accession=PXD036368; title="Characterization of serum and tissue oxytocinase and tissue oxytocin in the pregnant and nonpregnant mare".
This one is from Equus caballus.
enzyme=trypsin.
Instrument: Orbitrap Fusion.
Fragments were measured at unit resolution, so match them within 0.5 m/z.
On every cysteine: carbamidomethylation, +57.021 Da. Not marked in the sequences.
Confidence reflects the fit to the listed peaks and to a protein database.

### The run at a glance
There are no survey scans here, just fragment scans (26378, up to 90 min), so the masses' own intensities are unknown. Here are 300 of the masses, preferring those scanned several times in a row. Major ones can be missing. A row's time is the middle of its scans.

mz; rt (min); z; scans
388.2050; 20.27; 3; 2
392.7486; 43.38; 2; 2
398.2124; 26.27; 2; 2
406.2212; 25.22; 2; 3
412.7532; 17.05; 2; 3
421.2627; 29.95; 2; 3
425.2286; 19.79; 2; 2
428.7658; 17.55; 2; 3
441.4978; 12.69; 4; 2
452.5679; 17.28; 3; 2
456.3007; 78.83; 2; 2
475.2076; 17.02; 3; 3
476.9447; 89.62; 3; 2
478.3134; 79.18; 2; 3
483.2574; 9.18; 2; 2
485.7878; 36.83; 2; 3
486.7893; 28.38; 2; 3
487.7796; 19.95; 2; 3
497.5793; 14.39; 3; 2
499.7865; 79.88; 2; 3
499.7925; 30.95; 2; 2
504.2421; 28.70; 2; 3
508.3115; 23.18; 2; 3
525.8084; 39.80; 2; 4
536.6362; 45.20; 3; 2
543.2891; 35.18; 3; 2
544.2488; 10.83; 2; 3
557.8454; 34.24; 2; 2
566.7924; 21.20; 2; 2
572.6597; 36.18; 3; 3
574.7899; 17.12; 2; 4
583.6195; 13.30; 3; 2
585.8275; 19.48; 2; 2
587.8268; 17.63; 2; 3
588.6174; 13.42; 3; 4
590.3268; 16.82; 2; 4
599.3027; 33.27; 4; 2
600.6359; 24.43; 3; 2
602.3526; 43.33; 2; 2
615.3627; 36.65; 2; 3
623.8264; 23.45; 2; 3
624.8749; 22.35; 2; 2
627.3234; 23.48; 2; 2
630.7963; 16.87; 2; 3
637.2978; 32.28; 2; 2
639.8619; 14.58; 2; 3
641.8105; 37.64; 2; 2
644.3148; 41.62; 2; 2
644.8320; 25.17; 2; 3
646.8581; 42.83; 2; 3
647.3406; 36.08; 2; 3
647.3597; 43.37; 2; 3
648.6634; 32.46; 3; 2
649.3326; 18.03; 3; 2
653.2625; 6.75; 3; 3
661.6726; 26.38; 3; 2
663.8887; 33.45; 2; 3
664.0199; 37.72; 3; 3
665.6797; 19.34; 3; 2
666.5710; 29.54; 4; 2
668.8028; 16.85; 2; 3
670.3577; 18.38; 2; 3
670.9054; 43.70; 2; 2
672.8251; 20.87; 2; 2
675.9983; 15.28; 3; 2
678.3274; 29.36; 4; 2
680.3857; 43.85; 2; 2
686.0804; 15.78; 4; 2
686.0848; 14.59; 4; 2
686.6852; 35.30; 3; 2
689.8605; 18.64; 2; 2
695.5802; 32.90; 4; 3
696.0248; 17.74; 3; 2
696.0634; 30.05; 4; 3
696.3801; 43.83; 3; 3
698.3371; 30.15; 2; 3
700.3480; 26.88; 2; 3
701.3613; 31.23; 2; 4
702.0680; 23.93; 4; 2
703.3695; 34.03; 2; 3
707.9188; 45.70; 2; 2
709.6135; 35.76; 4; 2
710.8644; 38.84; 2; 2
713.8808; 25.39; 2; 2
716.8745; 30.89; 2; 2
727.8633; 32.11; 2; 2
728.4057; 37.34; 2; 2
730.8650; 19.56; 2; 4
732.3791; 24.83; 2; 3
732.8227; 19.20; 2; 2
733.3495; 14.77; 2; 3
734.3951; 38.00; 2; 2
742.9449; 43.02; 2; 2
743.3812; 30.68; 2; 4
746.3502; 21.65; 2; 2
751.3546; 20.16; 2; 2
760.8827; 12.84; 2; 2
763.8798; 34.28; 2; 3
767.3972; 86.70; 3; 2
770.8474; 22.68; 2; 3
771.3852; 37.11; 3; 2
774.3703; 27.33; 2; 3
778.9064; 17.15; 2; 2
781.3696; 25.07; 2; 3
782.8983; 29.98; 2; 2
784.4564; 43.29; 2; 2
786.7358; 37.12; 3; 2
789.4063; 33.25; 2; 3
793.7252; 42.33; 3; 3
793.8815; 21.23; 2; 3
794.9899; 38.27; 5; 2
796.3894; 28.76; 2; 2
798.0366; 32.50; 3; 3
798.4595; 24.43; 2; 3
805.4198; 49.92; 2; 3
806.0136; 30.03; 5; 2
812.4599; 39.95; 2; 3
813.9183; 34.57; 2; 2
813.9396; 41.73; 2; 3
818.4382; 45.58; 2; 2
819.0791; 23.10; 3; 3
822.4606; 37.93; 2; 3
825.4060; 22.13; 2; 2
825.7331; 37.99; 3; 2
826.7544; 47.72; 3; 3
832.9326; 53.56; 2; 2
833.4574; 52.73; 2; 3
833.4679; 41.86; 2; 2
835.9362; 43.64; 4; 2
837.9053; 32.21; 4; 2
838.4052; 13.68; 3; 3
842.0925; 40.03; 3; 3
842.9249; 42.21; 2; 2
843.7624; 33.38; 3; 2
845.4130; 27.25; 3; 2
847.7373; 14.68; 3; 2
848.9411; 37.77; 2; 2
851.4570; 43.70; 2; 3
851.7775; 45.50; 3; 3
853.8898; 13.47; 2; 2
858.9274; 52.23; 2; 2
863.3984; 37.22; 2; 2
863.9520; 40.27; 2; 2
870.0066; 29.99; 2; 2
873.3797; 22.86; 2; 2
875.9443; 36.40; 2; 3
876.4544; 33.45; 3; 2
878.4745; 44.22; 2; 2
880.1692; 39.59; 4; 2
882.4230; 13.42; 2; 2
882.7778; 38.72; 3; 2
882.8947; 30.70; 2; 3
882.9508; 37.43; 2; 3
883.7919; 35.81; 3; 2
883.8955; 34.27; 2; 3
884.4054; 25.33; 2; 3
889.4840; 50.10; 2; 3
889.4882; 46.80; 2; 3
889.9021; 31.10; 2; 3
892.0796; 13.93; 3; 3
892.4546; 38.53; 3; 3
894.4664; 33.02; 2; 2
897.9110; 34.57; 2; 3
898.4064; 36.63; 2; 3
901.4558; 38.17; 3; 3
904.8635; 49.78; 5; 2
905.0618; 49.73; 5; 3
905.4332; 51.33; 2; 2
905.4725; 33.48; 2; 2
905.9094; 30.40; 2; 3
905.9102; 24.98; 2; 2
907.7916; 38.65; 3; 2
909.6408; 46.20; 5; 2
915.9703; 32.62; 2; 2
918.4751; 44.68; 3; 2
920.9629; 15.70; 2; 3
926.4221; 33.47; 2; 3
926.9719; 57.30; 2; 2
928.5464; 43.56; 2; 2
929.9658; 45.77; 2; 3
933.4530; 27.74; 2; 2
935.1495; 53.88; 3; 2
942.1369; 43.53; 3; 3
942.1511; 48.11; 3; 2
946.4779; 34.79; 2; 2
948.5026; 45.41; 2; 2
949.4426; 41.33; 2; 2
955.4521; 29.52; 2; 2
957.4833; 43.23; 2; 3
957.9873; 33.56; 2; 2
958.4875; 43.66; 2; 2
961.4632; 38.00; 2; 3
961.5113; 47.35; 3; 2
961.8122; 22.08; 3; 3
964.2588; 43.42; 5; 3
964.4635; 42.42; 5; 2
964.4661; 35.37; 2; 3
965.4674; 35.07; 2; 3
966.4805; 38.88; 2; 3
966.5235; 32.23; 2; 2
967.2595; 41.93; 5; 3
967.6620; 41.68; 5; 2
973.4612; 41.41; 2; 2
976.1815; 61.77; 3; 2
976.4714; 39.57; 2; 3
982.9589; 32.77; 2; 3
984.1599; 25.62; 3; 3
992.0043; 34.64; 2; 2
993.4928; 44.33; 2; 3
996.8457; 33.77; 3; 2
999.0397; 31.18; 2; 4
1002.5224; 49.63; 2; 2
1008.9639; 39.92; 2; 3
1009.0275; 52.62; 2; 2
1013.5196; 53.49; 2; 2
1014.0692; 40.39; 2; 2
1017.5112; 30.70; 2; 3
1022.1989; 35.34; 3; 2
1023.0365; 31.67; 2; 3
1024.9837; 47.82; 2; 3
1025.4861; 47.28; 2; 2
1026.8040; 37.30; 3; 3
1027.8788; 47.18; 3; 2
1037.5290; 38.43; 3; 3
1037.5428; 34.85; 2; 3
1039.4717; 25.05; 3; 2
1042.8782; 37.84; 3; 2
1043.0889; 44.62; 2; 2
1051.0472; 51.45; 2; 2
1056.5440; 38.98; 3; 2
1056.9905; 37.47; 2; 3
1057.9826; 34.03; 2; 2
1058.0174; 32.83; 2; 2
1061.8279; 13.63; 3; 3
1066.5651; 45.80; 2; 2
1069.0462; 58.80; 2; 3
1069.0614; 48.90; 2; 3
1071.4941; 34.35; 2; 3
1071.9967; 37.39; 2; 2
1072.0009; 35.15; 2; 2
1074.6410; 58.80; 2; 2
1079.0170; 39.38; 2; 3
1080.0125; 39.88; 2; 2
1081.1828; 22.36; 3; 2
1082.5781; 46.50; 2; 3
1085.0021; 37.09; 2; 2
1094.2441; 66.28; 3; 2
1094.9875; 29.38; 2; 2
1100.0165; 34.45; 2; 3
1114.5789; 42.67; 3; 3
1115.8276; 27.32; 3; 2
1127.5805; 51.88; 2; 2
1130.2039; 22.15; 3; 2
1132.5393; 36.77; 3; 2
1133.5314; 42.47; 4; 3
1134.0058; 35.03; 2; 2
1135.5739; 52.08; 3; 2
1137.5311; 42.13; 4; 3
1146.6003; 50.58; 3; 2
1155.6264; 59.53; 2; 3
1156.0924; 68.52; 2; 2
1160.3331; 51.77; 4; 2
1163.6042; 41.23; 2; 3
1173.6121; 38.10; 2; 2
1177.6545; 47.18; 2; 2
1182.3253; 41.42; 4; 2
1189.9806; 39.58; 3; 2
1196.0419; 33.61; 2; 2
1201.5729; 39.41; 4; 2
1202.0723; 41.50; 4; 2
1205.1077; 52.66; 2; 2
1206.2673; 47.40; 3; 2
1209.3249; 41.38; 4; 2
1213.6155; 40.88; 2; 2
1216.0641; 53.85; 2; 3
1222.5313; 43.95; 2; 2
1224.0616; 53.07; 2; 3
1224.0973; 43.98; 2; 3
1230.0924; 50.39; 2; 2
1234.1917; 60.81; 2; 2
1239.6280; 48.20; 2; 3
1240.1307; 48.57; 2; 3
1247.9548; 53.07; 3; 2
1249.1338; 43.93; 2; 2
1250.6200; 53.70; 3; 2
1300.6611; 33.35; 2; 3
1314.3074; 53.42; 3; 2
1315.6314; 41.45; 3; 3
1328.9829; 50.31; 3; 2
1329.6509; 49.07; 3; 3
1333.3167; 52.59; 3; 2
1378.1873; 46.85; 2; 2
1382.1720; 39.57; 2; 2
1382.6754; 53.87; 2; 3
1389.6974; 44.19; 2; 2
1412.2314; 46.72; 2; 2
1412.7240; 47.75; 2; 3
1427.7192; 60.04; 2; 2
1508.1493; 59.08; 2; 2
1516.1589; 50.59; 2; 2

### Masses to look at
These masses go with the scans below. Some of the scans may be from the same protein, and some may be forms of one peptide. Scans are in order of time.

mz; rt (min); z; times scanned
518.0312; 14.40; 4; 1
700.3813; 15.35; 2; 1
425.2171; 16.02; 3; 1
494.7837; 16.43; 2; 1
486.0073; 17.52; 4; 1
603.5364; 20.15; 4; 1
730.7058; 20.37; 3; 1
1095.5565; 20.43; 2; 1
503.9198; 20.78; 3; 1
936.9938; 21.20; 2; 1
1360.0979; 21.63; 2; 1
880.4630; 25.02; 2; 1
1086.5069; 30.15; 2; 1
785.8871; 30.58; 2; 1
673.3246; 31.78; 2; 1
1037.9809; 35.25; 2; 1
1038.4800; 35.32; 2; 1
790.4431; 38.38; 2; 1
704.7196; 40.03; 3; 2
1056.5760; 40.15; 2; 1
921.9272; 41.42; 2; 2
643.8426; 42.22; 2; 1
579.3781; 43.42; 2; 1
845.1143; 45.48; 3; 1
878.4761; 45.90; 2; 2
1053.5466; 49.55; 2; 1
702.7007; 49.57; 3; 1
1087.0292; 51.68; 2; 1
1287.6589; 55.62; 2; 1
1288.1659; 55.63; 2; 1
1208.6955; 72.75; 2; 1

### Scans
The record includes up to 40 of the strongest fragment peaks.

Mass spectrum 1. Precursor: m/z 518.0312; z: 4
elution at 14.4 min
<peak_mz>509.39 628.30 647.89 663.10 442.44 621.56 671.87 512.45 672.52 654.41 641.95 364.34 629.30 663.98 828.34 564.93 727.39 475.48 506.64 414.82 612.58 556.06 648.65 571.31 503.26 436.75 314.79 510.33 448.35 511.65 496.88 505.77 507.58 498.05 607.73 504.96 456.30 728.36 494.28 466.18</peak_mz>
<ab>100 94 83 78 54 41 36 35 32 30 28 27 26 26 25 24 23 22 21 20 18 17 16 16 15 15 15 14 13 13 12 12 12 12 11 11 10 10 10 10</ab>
Rank 1: KGTKPPSPYATLTVGDATHK
Match confidence: very high
Competing matches: none
Peak annotations: 364.34 y7²⁺ | 414.82 y8²⁺ or b12³⁺ | 456.30 y4 | 494.28 b5-H2O | 512.45 b5 | 564.93 b11²⁺ | 571.31 y5 | 612.58 b12-H2O²⁺ | 621.56 b12²⁺ | 628.30 y6 | 629.30 y6 M+1 | 647.89 y19³⁺ | 663.10 b13-H2O²⁺ | 671.87 b13²⁺ | 727.39 y7 | 728.36 y7 M+1 | 828.34 y8

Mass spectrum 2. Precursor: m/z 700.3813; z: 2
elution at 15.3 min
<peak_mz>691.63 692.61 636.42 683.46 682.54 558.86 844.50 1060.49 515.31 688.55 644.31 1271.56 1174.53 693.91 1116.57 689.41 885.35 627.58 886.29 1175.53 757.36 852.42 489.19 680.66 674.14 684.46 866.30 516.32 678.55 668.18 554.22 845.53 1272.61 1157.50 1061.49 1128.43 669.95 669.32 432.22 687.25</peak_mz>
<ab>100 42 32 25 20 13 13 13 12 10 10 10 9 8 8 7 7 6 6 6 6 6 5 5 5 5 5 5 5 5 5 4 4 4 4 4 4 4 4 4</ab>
Rank 1: KPNSESLELQVR
Match confidence: very high
Competing matches: none
Peak annotations: 515.31 y4 | 516.32 y4 M+1 | 636.42 y11²⁺ | 644.31 y5 | 691.63 prec-H2O²⁺ | 757.36 y6 | 844.50 y7 | 845.53 y7 M+1 | 885.35 b8 | 1060.49 y9 | 1061.49 y9 M+1 | 1157.50 y10-NH3 | 1174.53 y10 | 1175.53 y10 M+1 | 1271.56 y11 | 1272.61 y11 M+1

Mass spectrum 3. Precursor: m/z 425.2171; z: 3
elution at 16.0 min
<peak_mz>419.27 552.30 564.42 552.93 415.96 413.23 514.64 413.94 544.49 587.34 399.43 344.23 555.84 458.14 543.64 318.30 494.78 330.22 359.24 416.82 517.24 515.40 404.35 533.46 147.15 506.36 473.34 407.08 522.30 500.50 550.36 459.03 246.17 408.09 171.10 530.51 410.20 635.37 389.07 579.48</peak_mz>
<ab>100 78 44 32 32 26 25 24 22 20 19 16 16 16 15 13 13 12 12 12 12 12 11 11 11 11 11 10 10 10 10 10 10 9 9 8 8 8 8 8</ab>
Rank 1: FHEICNNLVK
Match confidence: very high
Competing matches: none
Peak annotations: 147.15 y1 | 246.17 y2 | 344.23 b5²⁺ | 359.24 y3 | 419.27 prec-H2O³⁺ | 458.14 b7²⁺ | 473.34 y4 | 514.64 b8²⁺ | 587.34 y5

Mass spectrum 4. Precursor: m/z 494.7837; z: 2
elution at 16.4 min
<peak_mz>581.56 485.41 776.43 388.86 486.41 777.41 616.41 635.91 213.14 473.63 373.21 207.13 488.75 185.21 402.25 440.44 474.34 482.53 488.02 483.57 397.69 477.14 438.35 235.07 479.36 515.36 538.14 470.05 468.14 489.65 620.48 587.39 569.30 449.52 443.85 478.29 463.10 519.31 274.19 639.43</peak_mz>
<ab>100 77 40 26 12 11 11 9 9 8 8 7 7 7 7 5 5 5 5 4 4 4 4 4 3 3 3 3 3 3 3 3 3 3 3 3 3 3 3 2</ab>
Rank 1: IVCTIQVR
Match confidence: very high
Competing matches: none
Peak annotations: 185.21 a2 | 213.14 b2 | 274.19 y2 | 373.21 b3 | 388.86 y6²⁺ | 402.25 y3 | 438.35 y7²⁺ | 474.34 b4 | 485.41 prec-H2O²⁺ | 515.36 y4 | 569.30 b5-H2O | 587.39 b5 | 616.41 y5 | 776.43 y6 | 777.41 y6 M+1

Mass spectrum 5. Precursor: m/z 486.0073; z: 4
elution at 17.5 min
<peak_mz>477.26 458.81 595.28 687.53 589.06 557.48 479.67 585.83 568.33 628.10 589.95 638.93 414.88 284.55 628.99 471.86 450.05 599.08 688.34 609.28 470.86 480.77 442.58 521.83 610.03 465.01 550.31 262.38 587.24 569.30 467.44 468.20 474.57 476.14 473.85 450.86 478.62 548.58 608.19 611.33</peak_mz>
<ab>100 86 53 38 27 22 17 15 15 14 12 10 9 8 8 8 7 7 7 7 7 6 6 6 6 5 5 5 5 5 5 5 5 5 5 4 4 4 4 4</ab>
Rank 1: GTKPPSPYATLTVGDATHK
Match confidence: very high
Competing matches: none
Peak annotations: 414.88 b8²⁺ or y8²⁺ | 458.81 y13³⁺ | 521.83 y10²⁺ | 550.31 b6-H2O | 557.48 y11²⁺ or b11²⁺ | 568.33 b6 | 569.30 b6 M+1 | 595.28 y17³⁺ | 628.10 y6 | 628.99 y6 M+1 | 638.93 y12²⁺ | 687.53 y13²⁺

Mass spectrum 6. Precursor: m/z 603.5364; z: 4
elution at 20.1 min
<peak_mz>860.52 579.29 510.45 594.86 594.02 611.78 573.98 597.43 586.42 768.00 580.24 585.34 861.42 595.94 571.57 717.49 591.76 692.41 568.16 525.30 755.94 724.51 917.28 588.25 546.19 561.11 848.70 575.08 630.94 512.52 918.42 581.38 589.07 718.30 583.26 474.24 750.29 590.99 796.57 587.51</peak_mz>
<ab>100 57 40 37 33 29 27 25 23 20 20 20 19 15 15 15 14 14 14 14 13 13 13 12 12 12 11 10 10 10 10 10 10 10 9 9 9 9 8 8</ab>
Rank 1: DSDSKGDKDGSLEVTGQLGEVM[+15.9949]K
Match confidence: high
Competing matches: none
Peak annotations: 579.29 y5 | 580.24 y5 M+1 | 692.41 y6 | 717.49 b14²⁺ | 768.00 b15²⁺ | 796.57 b16²⁺ | 860.52 b17²⁺ | 917.28 b18²⁺

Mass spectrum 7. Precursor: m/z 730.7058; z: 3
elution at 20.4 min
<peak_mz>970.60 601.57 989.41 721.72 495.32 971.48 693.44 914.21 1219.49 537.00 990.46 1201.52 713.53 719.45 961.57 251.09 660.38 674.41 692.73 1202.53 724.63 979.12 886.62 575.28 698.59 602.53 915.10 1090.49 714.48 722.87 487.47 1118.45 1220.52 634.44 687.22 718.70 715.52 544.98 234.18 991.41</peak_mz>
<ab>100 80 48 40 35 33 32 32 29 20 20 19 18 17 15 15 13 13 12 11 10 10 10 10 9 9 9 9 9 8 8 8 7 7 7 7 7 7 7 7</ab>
Rank 1: IHINRPLEVEPEEAEAESK
Match confidence: high
Competing matches: none
Peak annotations: 234.18 y2 | 251.09 b2 | 487.47 b8²⁺ | 495.32 y9²⁺ | 537.00 b9²⁺ | 601.57 b10²⁺ | 693.44 y18³⁺ | 724.63 prec-H2O³⁺ | 914.21 y16²⁺ | 961.57 y17-H2O²⁺ | 970.60 y17²⁺ | 979.12 b17²⁺ | 989.41 y9 | 990.46 y9 M+1 | 1118.45 y10 | 1201.52 b10 | 1202.53 b10 M+1

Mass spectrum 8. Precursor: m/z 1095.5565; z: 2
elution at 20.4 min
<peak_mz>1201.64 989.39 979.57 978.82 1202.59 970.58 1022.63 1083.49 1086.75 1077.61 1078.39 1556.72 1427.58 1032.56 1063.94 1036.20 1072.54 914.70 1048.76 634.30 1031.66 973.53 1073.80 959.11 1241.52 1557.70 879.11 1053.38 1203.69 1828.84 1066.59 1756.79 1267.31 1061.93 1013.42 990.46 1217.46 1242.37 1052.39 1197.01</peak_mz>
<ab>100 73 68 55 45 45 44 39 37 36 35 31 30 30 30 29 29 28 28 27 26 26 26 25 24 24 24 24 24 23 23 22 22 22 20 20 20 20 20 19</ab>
The same neutral mass as scan 7, at another charge and at about the same time. Shared peaks include scan 7's b10, y9 and y17²⁺.
Rank 1: IHINRPLEVEPEEAEAESK
Match confidence: very high
Competing matches: none
Peak annotations: 634.30 y6 or b5 | 879.11 b15²⁺ | 914.70 b16²⁺ | 970.58 y17²⁺ | 973.53 b8 | 989.39 y9 | 990.46 y9 M+1 | 1022.63 b18²⁺ | 1072.54 b9 | 1086.75 prec-H2O²⁺ | 1201.64 b10 | 1202.59 b10 M+1 | 1217.46 y11 | 1427.58 b12 | 1556.72 y14 | 1557.70 y14 M+1 | 1756.79 b15

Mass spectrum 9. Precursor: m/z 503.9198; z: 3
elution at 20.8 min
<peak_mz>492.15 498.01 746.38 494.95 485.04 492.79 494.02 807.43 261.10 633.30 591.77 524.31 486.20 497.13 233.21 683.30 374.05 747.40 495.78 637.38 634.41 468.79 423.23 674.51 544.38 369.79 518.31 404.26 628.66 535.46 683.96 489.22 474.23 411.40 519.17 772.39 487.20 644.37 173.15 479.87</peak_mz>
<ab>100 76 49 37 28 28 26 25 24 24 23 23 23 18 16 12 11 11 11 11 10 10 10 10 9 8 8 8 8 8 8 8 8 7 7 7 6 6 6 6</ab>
Rank 1: GSNTHLQTFTFTR
Match confidence: high
Competing matches: none
Peak annotations: 369.79 b7²⁺ | 411.40 b8-H2O²⁺ | 423.23 y3 | 497.13 b5 | 498.01 prec-H2O³⁺ | 524.31 y4 | 535.46 b10-H2O²⁺ | 544.38 b10²⁺ | 674.51 y11-H2O²⁺ | 683.30 y11²⁺ | 772.39 y6

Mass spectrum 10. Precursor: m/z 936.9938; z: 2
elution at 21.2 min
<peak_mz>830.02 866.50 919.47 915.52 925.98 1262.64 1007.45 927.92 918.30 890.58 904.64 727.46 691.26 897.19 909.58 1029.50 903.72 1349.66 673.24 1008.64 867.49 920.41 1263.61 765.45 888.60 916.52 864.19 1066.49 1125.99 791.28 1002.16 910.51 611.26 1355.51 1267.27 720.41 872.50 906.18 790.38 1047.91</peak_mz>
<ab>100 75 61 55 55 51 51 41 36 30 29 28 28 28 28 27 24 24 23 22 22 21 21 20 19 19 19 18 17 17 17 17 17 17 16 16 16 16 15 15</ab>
Rank 1: LTHGDSPVEAPAGPLGQVK
Match confidence: high
Competing matches: none
Peak annotations: 611.26 b6 | 830.02 y17²⁺ | 866.50 y9 | 867.49 y9 M+1 | 918.30 b9-H2O | 927.92 prec-H2O²⁺ | 1007.45 b10 | 1008.64 b10 M+1 | 1066.49 y11 | 1262.64 y13 | 1263.61 y13 M+1 | 1349.66 y14

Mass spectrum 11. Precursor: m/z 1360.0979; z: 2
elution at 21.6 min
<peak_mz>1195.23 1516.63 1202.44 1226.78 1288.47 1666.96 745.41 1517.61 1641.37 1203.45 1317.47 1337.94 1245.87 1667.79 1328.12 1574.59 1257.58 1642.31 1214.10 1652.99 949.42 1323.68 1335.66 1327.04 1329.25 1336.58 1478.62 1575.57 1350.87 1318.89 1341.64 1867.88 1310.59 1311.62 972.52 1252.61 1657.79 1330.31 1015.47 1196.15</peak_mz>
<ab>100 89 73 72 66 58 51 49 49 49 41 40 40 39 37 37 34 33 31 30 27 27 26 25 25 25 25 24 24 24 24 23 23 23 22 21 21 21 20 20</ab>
Rank 1: VTEGTIREEQEEDEEEVEEEPGR via the M+1 peak
Match confidence: low
Competing matches: none
Peak annotations: 972.52 y16-H2O²⁺ | 1015.47 b9 | 1195.23 y20²⁺ | 1202.44 y10 | 1203.45 y10 M+1 | 1317.47 y11 | 1350.87 prec-H2O²⁺ | 1516.63 b13 | 1517.61 b13 M+1

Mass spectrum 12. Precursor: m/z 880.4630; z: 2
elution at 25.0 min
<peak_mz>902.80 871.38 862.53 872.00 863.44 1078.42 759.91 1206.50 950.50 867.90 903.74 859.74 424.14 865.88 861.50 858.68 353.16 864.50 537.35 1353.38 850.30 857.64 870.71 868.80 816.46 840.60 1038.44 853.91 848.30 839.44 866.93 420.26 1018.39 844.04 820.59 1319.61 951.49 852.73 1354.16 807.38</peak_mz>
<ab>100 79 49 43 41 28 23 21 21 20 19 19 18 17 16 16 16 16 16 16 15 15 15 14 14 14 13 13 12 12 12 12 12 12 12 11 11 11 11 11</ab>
Rank 1: QLQALQQSGSSVLSADK
Match confidence: very high
Competing matches: none
Peak annotations: 353.16 b3-NH3 | 420.26 y4 | 424.14 b4-NH3 | 537.35 b5-NH3 | 759.91 y15²⁺ | 816.46 y16²⁺ | 863.44 y9 | 864.50 y9 M+1 | 871.38 prec-H2O²⁺ | 950.50 y10 | 951.49 y10 M+1 | 1078.42 y11 | 1206.50 y12 | 1319.61 y13

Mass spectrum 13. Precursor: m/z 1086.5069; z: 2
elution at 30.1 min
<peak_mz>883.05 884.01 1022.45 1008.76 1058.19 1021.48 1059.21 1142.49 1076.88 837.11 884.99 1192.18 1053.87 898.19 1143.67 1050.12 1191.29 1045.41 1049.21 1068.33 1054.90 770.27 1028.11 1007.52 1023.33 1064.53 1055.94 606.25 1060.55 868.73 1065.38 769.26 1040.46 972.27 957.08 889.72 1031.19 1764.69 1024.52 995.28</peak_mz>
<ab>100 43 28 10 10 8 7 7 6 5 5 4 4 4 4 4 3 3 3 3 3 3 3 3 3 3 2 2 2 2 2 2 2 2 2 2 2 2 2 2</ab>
Rank 1: no peptide assigned

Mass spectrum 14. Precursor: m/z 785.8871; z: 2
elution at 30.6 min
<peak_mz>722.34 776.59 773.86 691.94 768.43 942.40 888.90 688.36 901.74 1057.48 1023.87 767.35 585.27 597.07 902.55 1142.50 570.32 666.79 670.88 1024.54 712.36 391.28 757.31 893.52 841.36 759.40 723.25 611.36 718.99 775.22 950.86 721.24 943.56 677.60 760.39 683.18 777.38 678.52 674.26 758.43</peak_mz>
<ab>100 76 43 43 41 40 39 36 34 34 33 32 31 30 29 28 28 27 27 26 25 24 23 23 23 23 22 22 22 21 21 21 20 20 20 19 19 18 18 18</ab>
Rank 1: SELVTVTESFSM[+15.9949]PK
Match confidence: high
Competing matches: none
Peak annotations: 391.28 y3 | 611.36 b6-H2O | 712.36 y6 | 776.59 prec-H2O²⁺ | 841.36 y7 | 942.40 y8 | 943.56 y8 M+1 | 1142.50 y10

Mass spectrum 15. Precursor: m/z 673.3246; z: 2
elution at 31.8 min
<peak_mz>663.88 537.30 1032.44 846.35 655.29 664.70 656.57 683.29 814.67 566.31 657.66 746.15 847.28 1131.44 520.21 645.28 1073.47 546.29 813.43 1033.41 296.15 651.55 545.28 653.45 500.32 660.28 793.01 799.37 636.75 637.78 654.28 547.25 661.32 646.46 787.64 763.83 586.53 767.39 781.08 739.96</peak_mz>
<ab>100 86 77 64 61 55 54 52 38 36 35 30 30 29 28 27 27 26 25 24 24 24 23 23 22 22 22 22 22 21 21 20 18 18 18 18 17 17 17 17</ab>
Rank 1: LTVWYYSEER
Match confidence: very high
Competing matches: none
Peak annotations: 296.15 b3-H2O | 500.32 b4 | 520.21 y4 | 566.31 y8²⁺ | 645.28 b5-H2O | 683.29 y5 | 846.35 y6 | 847.28 y6 M+1 | 1032.44 y7 | 1033.41 y7 M+1 | 1131.44 y8

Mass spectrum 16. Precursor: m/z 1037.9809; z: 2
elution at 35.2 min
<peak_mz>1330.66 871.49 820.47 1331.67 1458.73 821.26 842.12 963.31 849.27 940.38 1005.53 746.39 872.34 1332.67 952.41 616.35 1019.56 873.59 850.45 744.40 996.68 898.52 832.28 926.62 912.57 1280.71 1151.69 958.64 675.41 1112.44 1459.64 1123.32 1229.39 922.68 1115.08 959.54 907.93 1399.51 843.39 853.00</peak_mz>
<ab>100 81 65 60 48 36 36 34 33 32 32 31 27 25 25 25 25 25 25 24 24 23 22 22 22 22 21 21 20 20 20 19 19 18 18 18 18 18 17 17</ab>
Rank 1: SLNEGAIEQAVSEEAEDQR
Match confidence: low
Competing matches: none
Peak annotations: 963.31 y8 | 1112.44 b11

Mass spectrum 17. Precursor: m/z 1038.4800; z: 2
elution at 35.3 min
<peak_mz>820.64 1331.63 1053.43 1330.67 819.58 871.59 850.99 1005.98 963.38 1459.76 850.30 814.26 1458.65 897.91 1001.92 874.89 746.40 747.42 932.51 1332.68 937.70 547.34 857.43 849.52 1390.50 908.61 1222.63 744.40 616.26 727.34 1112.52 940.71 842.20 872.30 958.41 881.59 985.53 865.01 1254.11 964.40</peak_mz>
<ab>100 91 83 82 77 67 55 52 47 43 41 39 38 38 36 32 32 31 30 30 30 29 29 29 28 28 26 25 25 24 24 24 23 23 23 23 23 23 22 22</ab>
Rank 1: SLNEGAIEQAVSEEAEDQR via the M+1 peak
Match confidence: low
Competing matches: none
Peak annotations: 547.34 y4 | 814.26 b8 | 963.38 y8 | 964.40 y8 M+1 | 985.53 y18-H2O²⁺ or a10 | 1112.52 b11 | 1390.50 y12

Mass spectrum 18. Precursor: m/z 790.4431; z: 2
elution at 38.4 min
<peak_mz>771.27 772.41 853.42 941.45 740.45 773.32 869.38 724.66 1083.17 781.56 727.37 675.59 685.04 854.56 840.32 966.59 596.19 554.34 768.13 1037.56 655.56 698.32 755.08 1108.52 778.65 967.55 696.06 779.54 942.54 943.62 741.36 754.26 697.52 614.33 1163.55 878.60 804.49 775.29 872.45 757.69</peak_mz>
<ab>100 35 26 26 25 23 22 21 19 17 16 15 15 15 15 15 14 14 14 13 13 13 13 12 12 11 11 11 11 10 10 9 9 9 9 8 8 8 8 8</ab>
Rank 1: SAELAAALLSVHLER
Match confidence: very high
Competing matches: none
Peak annotations: 554.34 y4 | 596.19 b7-H2O | 614.33 b7 | 727.37 b8 | 740.45 y6 | 741.36 y6 M+1 | 781.56 prec-H2O²⁺ | 840.32 b9 | 853.42 y7 | 854.56 y7 M+1 | 966.59 y8 | 967.55 y8 M+1 | 1037.56 y9 | 1108.52 y10 | 1163.55 b12

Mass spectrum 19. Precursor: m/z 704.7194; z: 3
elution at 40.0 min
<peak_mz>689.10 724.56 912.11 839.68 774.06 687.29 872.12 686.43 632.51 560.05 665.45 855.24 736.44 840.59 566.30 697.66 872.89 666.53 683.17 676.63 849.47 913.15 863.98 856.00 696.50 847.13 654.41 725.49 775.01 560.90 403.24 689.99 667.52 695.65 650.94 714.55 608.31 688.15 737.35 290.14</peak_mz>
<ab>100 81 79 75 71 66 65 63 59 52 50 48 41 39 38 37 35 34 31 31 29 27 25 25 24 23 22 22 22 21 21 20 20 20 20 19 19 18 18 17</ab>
Rank 1: GISSRPEPPSAAILAVYLDR
Match confidence: high
Competing matches: none
Peak annotations: 290.14 y2 | 403.24 y3 | 566.30 y4 | 632.51 b13²⁺ | 665.45 y5 | 689.10 b14²⁺ | 724.56 b15²⁺ | 736.44 y6 | 737.35 y6 M+1 | 774.06 b16²⁺ | 849.47 y7 | 912.11 b18²⁺

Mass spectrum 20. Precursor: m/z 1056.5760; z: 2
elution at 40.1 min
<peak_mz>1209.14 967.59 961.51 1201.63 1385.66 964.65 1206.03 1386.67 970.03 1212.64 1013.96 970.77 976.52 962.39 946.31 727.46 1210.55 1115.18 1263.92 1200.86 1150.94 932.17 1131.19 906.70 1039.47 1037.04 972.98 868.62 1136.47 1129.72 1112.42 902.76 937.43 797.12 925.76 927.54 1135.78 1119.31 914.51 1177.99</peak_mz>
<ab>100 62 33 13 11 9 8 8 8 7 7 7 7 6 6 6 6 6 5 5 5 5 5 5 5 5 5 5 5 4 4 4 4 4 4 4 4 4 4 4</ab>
Rank 1: GISSRPEPPSAAILAVYLDR
Match confidence: low
Competing matches: none
Peak annotations: 727.46 b7 | 1263.92 b13 | 1385.66 y13 | 1386.67 y13 M+1

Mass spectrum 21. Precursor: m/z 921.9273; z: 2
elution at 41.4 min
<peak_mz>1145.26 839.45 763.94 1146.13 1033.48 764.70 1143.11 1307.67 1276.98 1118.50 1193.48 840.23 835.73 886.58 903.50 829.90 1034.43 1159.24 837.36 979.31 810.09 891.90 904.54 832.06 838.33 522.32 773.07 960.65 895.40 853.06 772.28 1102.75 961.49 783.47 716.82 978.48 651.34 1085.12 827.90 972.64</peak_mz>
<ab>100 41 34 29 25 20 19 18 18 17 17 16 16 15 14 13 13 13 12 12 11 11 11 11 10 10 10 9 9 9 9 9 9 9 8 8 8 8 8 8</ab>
Rank 1: ALYSTNCPVWEEAFR
Match confidence: very high
Competing matches: none
Peak annotations: 522.32 y4 | 651.34 y5 | 829.90 y13²⁺ | 837.36 y6 | 886.58 y14²⁺ | 978.48 a9 | 1033.48 y8 | 1034.43 y8 M+1 | 1193.48 y9 | 1307.67 y10

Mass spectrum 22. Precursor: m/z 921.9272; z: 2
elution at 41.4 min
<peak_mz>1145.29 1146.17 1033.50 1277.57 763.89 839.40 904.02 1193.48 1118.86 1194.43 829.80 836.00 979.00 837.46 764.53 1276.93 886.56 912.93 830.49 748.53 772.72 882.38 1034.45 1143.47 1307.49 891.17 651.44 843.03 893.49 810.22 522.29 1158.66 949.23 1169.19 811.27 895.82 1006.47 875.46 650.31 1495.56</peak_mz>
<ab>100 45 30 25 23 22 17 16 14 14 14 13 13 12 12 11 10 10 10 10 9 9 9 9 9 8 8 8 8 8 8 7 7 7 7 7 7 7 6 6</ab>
Same precursor as scan 21 and at about the same time. Recurring here: scan 21's y4, y5, y6, y8, y9, y10, y13²⁺ and y14²⁺.
Rank 1: ALYSTNCPVWEEAFR
Match confidence: very high
Competing matches: none
Peak annotations: 522.29 y4 | 650.31 b6 | 651.44 y5 | 748.53 y12²⁺ | 810.22 b7 | 829.80 y13²⁺ | 837.46 y6 | 886.56 y14²⁺ | 912.93 prec-H2O²⁺ | 1006.47 b9 | 1033.50 y8 | 1034.45 y8 M+1 | 1193.48 y9 | 1194.43 y9 M+1 | 1307.49 y10 | 1495.56 y12

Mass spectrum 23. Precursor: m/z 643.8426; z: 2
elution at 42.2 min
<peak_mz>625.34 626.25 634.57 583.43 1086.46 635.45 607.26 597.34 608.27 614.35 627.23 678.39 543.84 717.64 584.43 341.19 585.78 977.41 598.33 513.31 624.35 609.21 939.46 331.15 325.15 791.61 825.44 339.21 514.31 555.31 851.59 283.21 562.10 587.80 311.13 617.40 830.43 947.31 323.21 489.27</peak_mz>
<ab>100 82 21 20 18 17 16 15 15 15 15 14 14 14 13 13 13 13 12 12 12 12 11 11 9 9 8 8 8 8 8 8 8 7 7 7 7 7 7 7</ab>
Rank 1: ISFNFFVTSPK
Match confidence: very high
Competing matches: none
Peak annotations: 331.15 y3 | 513.31 y5-H2O | 543.84 y9²⁺ | 587.80 y10²⁺ | 678.39 y6 | 825.44 y7 | 939.46 y8 | 1086.46 y9

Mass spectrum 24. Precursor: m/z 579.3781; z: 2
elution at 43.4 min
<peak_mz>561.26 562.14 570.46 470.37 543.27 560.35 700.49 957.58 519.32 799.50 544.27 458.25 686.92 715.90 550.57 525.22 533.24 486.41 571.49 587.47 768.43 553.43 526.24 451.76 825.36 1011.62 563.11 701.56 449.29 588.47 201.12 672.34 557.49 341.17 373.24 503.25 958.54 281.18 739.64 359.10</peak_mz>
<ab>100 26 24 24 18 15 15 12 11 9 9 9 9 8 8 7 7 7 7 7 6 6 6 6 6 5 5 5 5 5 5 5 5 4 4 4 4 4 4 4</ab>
Rank 1: LSSAVLTLLIK
Match confidence: very high
Competing matches: none
Peak annotations: 201.12 b2 | 341.17 b4-H2O | 359.10 b4 | 373.24 y3 | 458.25 b5 | 470.37 y9-H2O²⁺ | 486.41 y4 | 543.27 a6 | 553.43 b6-H2O | 570.46 prec-H2O²⁺ | 587.47 y5 | 672.34 b7 | 700.49 y6 | 701.56 y6 M+1 | 768.43 b8-NH3 | 799.50 y7 | 957.58 y9 | 958.54 y9 M+1 | 1011.62 b10

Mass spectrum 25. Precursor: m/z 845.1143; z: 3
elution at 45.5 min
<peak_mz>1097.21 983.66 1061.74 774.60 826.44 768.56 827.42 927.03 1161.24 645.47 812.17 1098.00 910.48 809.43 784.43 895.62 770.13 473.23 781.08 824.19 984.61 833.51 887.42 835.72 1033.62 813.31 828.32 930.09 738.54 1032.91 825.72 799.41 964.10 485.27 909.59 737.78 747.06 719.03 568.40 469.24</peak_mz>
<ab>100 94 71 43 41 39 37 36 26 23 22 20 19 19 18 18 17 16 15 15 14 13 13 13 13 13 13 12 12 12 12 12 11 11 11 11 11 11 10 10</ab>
Rank 1: VLQAGVLDDWFPLQGGQGQVHLR
Match confidence: high
Competing matches: none
Peak annotations: 469.24 b5 | 568.40 b6 | 645.47 y12²⁺ | 719.03 y13²⁺ or b13-H2O²⁺ | 774.60 y21³⁺ | 927.03 y16²⁺ | 983.66 y17²⁺ | 1032.91 y18²⁺ | 1061.74 y19²⁺ | 1097.21 y20²⁺ | 1161.24 y21²⁺

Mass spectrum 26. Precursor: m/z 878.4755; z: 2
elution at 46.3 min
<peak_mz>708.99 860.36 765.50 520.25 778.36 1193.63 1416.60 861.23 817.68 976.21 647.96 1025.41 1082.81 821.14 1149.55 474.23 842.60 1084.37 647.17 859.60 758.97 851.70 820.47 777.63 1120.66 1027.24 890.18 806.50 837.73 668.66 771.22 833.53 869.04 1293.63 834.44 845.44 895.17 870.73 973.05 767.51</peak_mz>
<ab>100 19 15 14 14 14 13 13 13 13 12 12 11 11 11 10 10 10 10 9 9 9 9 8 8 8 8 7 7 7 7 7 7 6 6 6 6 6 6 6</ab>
Rank 1: LLIPVADGM[+15.9949]NEIWLR
Match confidence: high
Competing matches: none
Peak annotations: 474.23 y3 | 708.99 y12²⁺ | 765.50 y13²⁺ | 1149.55 y9 | 1416.60 y12

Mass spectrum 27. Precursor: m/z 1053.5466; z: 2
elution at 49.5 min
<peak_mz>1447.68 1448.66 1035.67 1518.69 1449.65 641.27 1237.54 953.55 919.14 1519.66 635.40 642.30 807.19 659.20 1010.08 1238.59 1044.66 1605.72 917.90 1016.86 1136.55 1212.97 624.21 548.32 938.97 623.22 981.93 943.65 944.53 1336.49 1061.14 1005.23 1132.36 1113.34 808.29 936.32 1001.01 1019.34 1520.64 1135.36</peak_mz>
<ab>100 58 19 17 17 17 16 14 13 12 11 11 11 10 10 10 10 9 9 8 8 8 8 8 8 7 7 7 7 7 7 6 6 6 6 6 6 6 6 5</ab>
Rank 1: TVAQTSAPIWDETASFLIR
Match confidence: very high
Competing matches: none
Peak annotations: 548.32 y4 | 635.40 y5 | 641.27 b7-H2O | 659.20 b7 | 807.19 y7 | 808.29 y7 M+1 | 917.90 y16²⁺ | 936.32 y8 | 953.55 y17²⁺ | 1044.66 prec-H2O²⁺ | 1237.54 y10 | 1238.59 y10 M+1 | 1447.68 y12 | 1448.66 y12 M+1 | 1518.69 y13 | 1519.66 y13 M+1 | 1605.72 y14

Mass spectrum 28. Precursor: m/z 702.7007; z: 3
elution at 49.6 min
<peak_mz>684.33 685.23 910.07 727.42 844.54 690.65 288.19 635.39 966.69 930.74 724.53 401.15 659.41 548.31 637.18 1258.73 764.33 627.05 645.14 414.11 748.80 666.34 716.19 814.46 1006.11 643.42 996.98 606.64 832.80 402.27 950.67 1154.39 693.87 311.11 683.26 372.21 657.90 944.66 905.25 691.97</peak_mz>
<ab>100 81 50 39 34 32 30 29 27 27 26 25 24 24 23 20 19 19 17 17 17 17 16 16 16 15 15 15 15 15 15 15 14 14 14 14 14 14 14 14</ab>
The same neutral mass as scan 27, in a different charge state and at about the same time. Shared peaks include that scan's b7, y4 and y5.
Rank 1: TVAQTSAPIWDETASFLIR
Match confidence: high
Competing matches: none
Peak annotations: 288.19 y2 | 372.21 a4 | 401.15 y3 | 548.31 y4 | 635.39 y5 | 659.41 b7 | 691.97 b13-H2O²⁺ | 724.53 y12²⁺ | 727.42 b14-H2O²⁺ | 844.54 b16-H2O²⁺ | 910.07 b17²⁺ | 944.66 y17-H2O²⁺ | 966.69 b18²⁺

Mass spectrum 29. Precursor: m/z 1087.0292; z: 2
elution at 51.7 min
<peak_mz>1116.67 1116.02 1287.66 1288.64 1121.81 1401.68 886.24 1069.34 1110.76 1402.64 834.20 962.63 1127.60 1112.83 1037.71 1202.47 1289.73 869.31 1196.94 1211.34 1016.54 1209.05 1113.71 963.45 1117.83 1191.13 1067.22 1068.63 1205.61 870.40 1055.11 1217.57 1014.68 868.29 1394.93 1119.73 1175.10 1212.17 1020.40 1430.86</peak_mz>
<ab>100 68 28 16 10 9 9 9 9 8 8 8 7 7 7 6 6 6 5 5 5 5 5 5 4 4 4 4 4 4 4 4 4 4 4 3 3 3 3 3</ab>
Rank 1: TM[+15.9949]ADSSYNPEVQNILSFLK
Match confidence: high
Competing matches: none
Peak annotations: 868.29 b8-H2O | 869.31 b8-NH3 | 870.40 b8-NH3 M+1 | 886.24 b8 | 962.63 y8 | 963.45 y8 M+1 | 1211.34 b11 | 1212.17 b11 M+1 | 1287.66 y11 | 1288.64 y11 M+1 | 1401.68 y12 | 1402.64 y12 M+1

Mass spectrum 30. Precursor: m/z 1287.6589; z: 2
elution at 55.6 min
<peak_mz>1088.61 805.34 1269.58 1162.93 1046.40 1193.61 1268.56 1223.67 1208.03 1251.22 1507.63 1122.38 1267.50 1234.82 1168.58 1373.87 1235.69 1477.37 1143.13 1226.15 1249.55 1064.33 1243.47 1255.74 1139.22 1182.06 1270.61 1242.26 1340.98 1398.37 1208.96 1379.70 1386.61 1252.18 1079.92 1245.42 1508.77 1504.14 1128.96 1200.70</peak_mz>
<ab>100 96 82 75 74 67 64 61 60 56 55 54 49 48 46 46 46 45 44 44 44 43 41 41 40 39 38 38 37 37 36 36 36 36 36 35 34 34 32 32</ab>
Rank 1: LLTAPELTLDQWFQLSSSGPNTR
Match confidence: moderate
Competing matches: none
Peak annotations: 805.34 y8 | 1046.40 y10 | 1088.61 y19²⁺ | 1193.61 y11 | 1379.70 y12 | 1507.63 y13 | 1508.77 y13 M+1

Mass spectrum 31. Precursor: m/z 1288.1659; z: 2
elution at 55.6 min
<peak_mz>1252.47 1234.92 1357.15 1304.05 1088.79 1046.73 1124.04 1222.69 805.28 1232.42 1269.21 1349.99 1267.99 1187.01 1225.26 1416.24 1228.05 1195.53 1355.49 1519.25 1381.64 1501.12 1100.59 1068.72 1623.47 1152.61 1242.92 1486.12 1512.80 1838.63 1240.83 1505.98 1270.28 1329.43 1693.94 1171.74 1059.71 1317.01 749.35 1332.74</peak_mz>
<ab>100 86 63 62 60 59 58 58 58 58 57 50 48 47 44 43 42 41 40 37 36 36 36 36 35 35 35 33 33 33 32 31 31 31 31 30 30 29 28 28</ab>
Rank 1: LLTAPELTLDQWFQLSSSGPNTR via the M+1 peak
Match confidence: low
Competing matches: none
Peak annotations: 805.28 y8 | 1088.79 y19²⁺ | 1124.04 y20²⁺ | 1195.53 b11 | 1381.64 b12

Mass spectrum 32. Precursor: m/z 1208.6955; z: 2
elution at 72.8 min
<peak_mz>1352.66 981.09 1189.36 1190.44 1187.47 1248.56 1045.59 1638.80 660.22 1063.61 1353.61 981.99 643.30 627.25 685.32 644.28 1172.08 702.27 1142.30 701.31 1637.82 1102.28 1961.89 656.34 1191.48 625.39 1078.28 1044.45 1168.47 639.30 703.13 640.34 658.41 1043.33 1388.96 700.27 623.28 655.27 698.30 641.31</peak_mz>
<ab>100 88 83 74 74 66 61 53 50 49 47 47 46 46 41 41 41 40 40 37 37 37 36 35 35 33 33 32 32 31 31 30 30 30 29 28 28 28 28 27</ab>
Rank 1: VILEPLIGDLPIVGAVSM[+15.9949]FFIR via the M+1 peak
Match confidence: moderate
Competing matches: none
Peak annotations: 981.09 y18²⁺ | 1043.33 y9 | 1045.59 b10-H2O or y19²⁺ | 1063.61 b10 | 1102.28 y20²⁺ | 1352.66 y12 | 1353.61 y12 M+1 | 1637.82 y15

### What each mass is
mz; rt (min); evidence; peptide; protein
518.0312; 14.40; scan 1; KGTKPPSPYATLTVGDATHK; ESYT1
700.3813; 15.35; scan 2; KPNSESLELQVR; ESYT1
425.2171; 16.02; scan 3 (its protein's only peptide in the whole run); FHEICNNLVK; ADP-ribosylation factor-like protein 6-interacting protein 1-like protein (K9K292) (rests on one peptide)
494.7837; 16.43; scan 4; IVCTIQVR; Platelet endothelial cell adhesion molecule (B1MV75)
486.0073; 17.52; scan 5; GTKPPSPYATLTVGDATHK; ESYT1
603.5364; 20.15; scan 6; DSDSKGDKDGSLEVTGQLGEVM[+15.9949]K; LONP1
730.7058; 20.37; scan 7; IHINRPLEVEPEEAEAESK; LONP1
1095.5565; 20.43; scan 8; IHINRPLEVEPEEAEAESK; LONP1
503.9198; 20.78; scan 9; GSNTHLQTFTFTR; ESYT1
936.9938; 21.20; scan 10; LTHGDSPVEAPAGPLGQVK; ESYT1
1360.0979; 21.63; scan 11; VTEGTIREEQEEDEEEVEEEPGR via the M+1 peak (uncertain); EPB41L2, if the peptide is right
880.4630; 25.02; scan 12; QLQALQQSGSSVLSADK; ACE2
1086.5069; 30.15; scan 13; unknown; -
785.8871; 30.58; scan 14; SELVTVTESFSM[+15.9949]PK; Platelet endothelial cell adhesion molecule (B1MV75)
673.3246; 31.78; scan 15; LTVWYYSEER; ESYT1
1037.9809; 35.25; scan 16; SLNEGAIEQAVSEEAEDQR (uncertain); EPB41L2, if the peptide is right
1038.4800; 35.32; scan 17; SLNEGAIEQAVSEEAEDQR via the M+1 peak (uncertain); EPB41L2, if the peptide is right
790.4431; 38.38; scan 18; SAELAAALLSVHLER; ESYT1
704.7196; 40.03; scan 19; GISSRPEPPSAAILAVYLDR; ESYT1
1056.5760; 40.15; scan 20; GISSRPEPPSAAILAVYLDR (uncertain); ESYT1, if the peptide is right
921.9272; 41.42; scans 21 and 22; ALYSTNCPVWEEAFR; ESYT1
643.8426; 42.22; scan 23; ISFNFFVTSPK; ACE2
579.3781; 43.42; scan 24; LSSAVLTLLIK; LONP1
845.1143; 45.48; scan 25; VLQAGVLDDWFPLQGGQGQVHLR; ESYT1
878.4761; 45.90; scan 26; LLIPVADGM[+15.9949]NEIWLR; FERMT2
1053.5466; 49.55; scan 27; TVAQTSAPIWDETASFLIR; ESYT1
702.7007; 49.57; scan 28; TVAQTSAPIWDETASFLIR; ESYT1
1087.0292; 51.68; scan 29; TM[+15.9949]ADSSYNPEVQNILSFLK; FERMT2
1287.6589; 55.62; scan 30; LLTAPELTLDQWFQLSSSGPNTR (uncertain); ESYT1, if the peptide is right
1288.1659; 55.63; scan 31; LLTAPELTLDQWFQLSSSGPNTR via the M+1 peak (uncertain); ESYT1, if the peptide is right
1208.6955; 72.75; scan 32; VILEPLIGDLPIVGAVSM[+15.9949]FFIR via the M+1 peak (uncertain); ESYT1, if the peptide is right

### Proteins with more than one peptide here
- Scans 1, 2, 5, 9, 10, 15, 18, 19, 21, 22, 25, 27 and 28: 11 peptides of Extended synaptotagmin-1 (ESYT1, A0A9L0S221). These scans cover residues 147-159, 399-421, 443-462, 492-506, 768-782, 790-809, 812-842 and 934-962 of its 1080 residues. Scans 20, 30, 31 and 32 may belong here too.
- Scans 4 and 14: 2 peptides of Platelet endothelial cell adhesion molecule (B1MV75). These scans cover residues 224-237 and 254-261 of its 738 residues.
- Scans 6, 7, 8 and 24: 3 peptides of Lon protease homolog, mitochondrial (LONP1, A0A9L0RXR0). These scans cover residues 215-233, 691-701 and 789-811 of its 942 residues.
- Scans 12 and 23: 2 peptides of Angiotensin-converting enzyme (ACE2, A0A9L0TPT7). These scans cover residues 96-112 and 679-689 of its 805 residues.
- Scans 26 and 29: 2 peptides of FERM domain containing kindlin 2 (FERMT2, A0A9L0S7S8). These scans cover residues 521-535 and 557-575 of its 758 residues.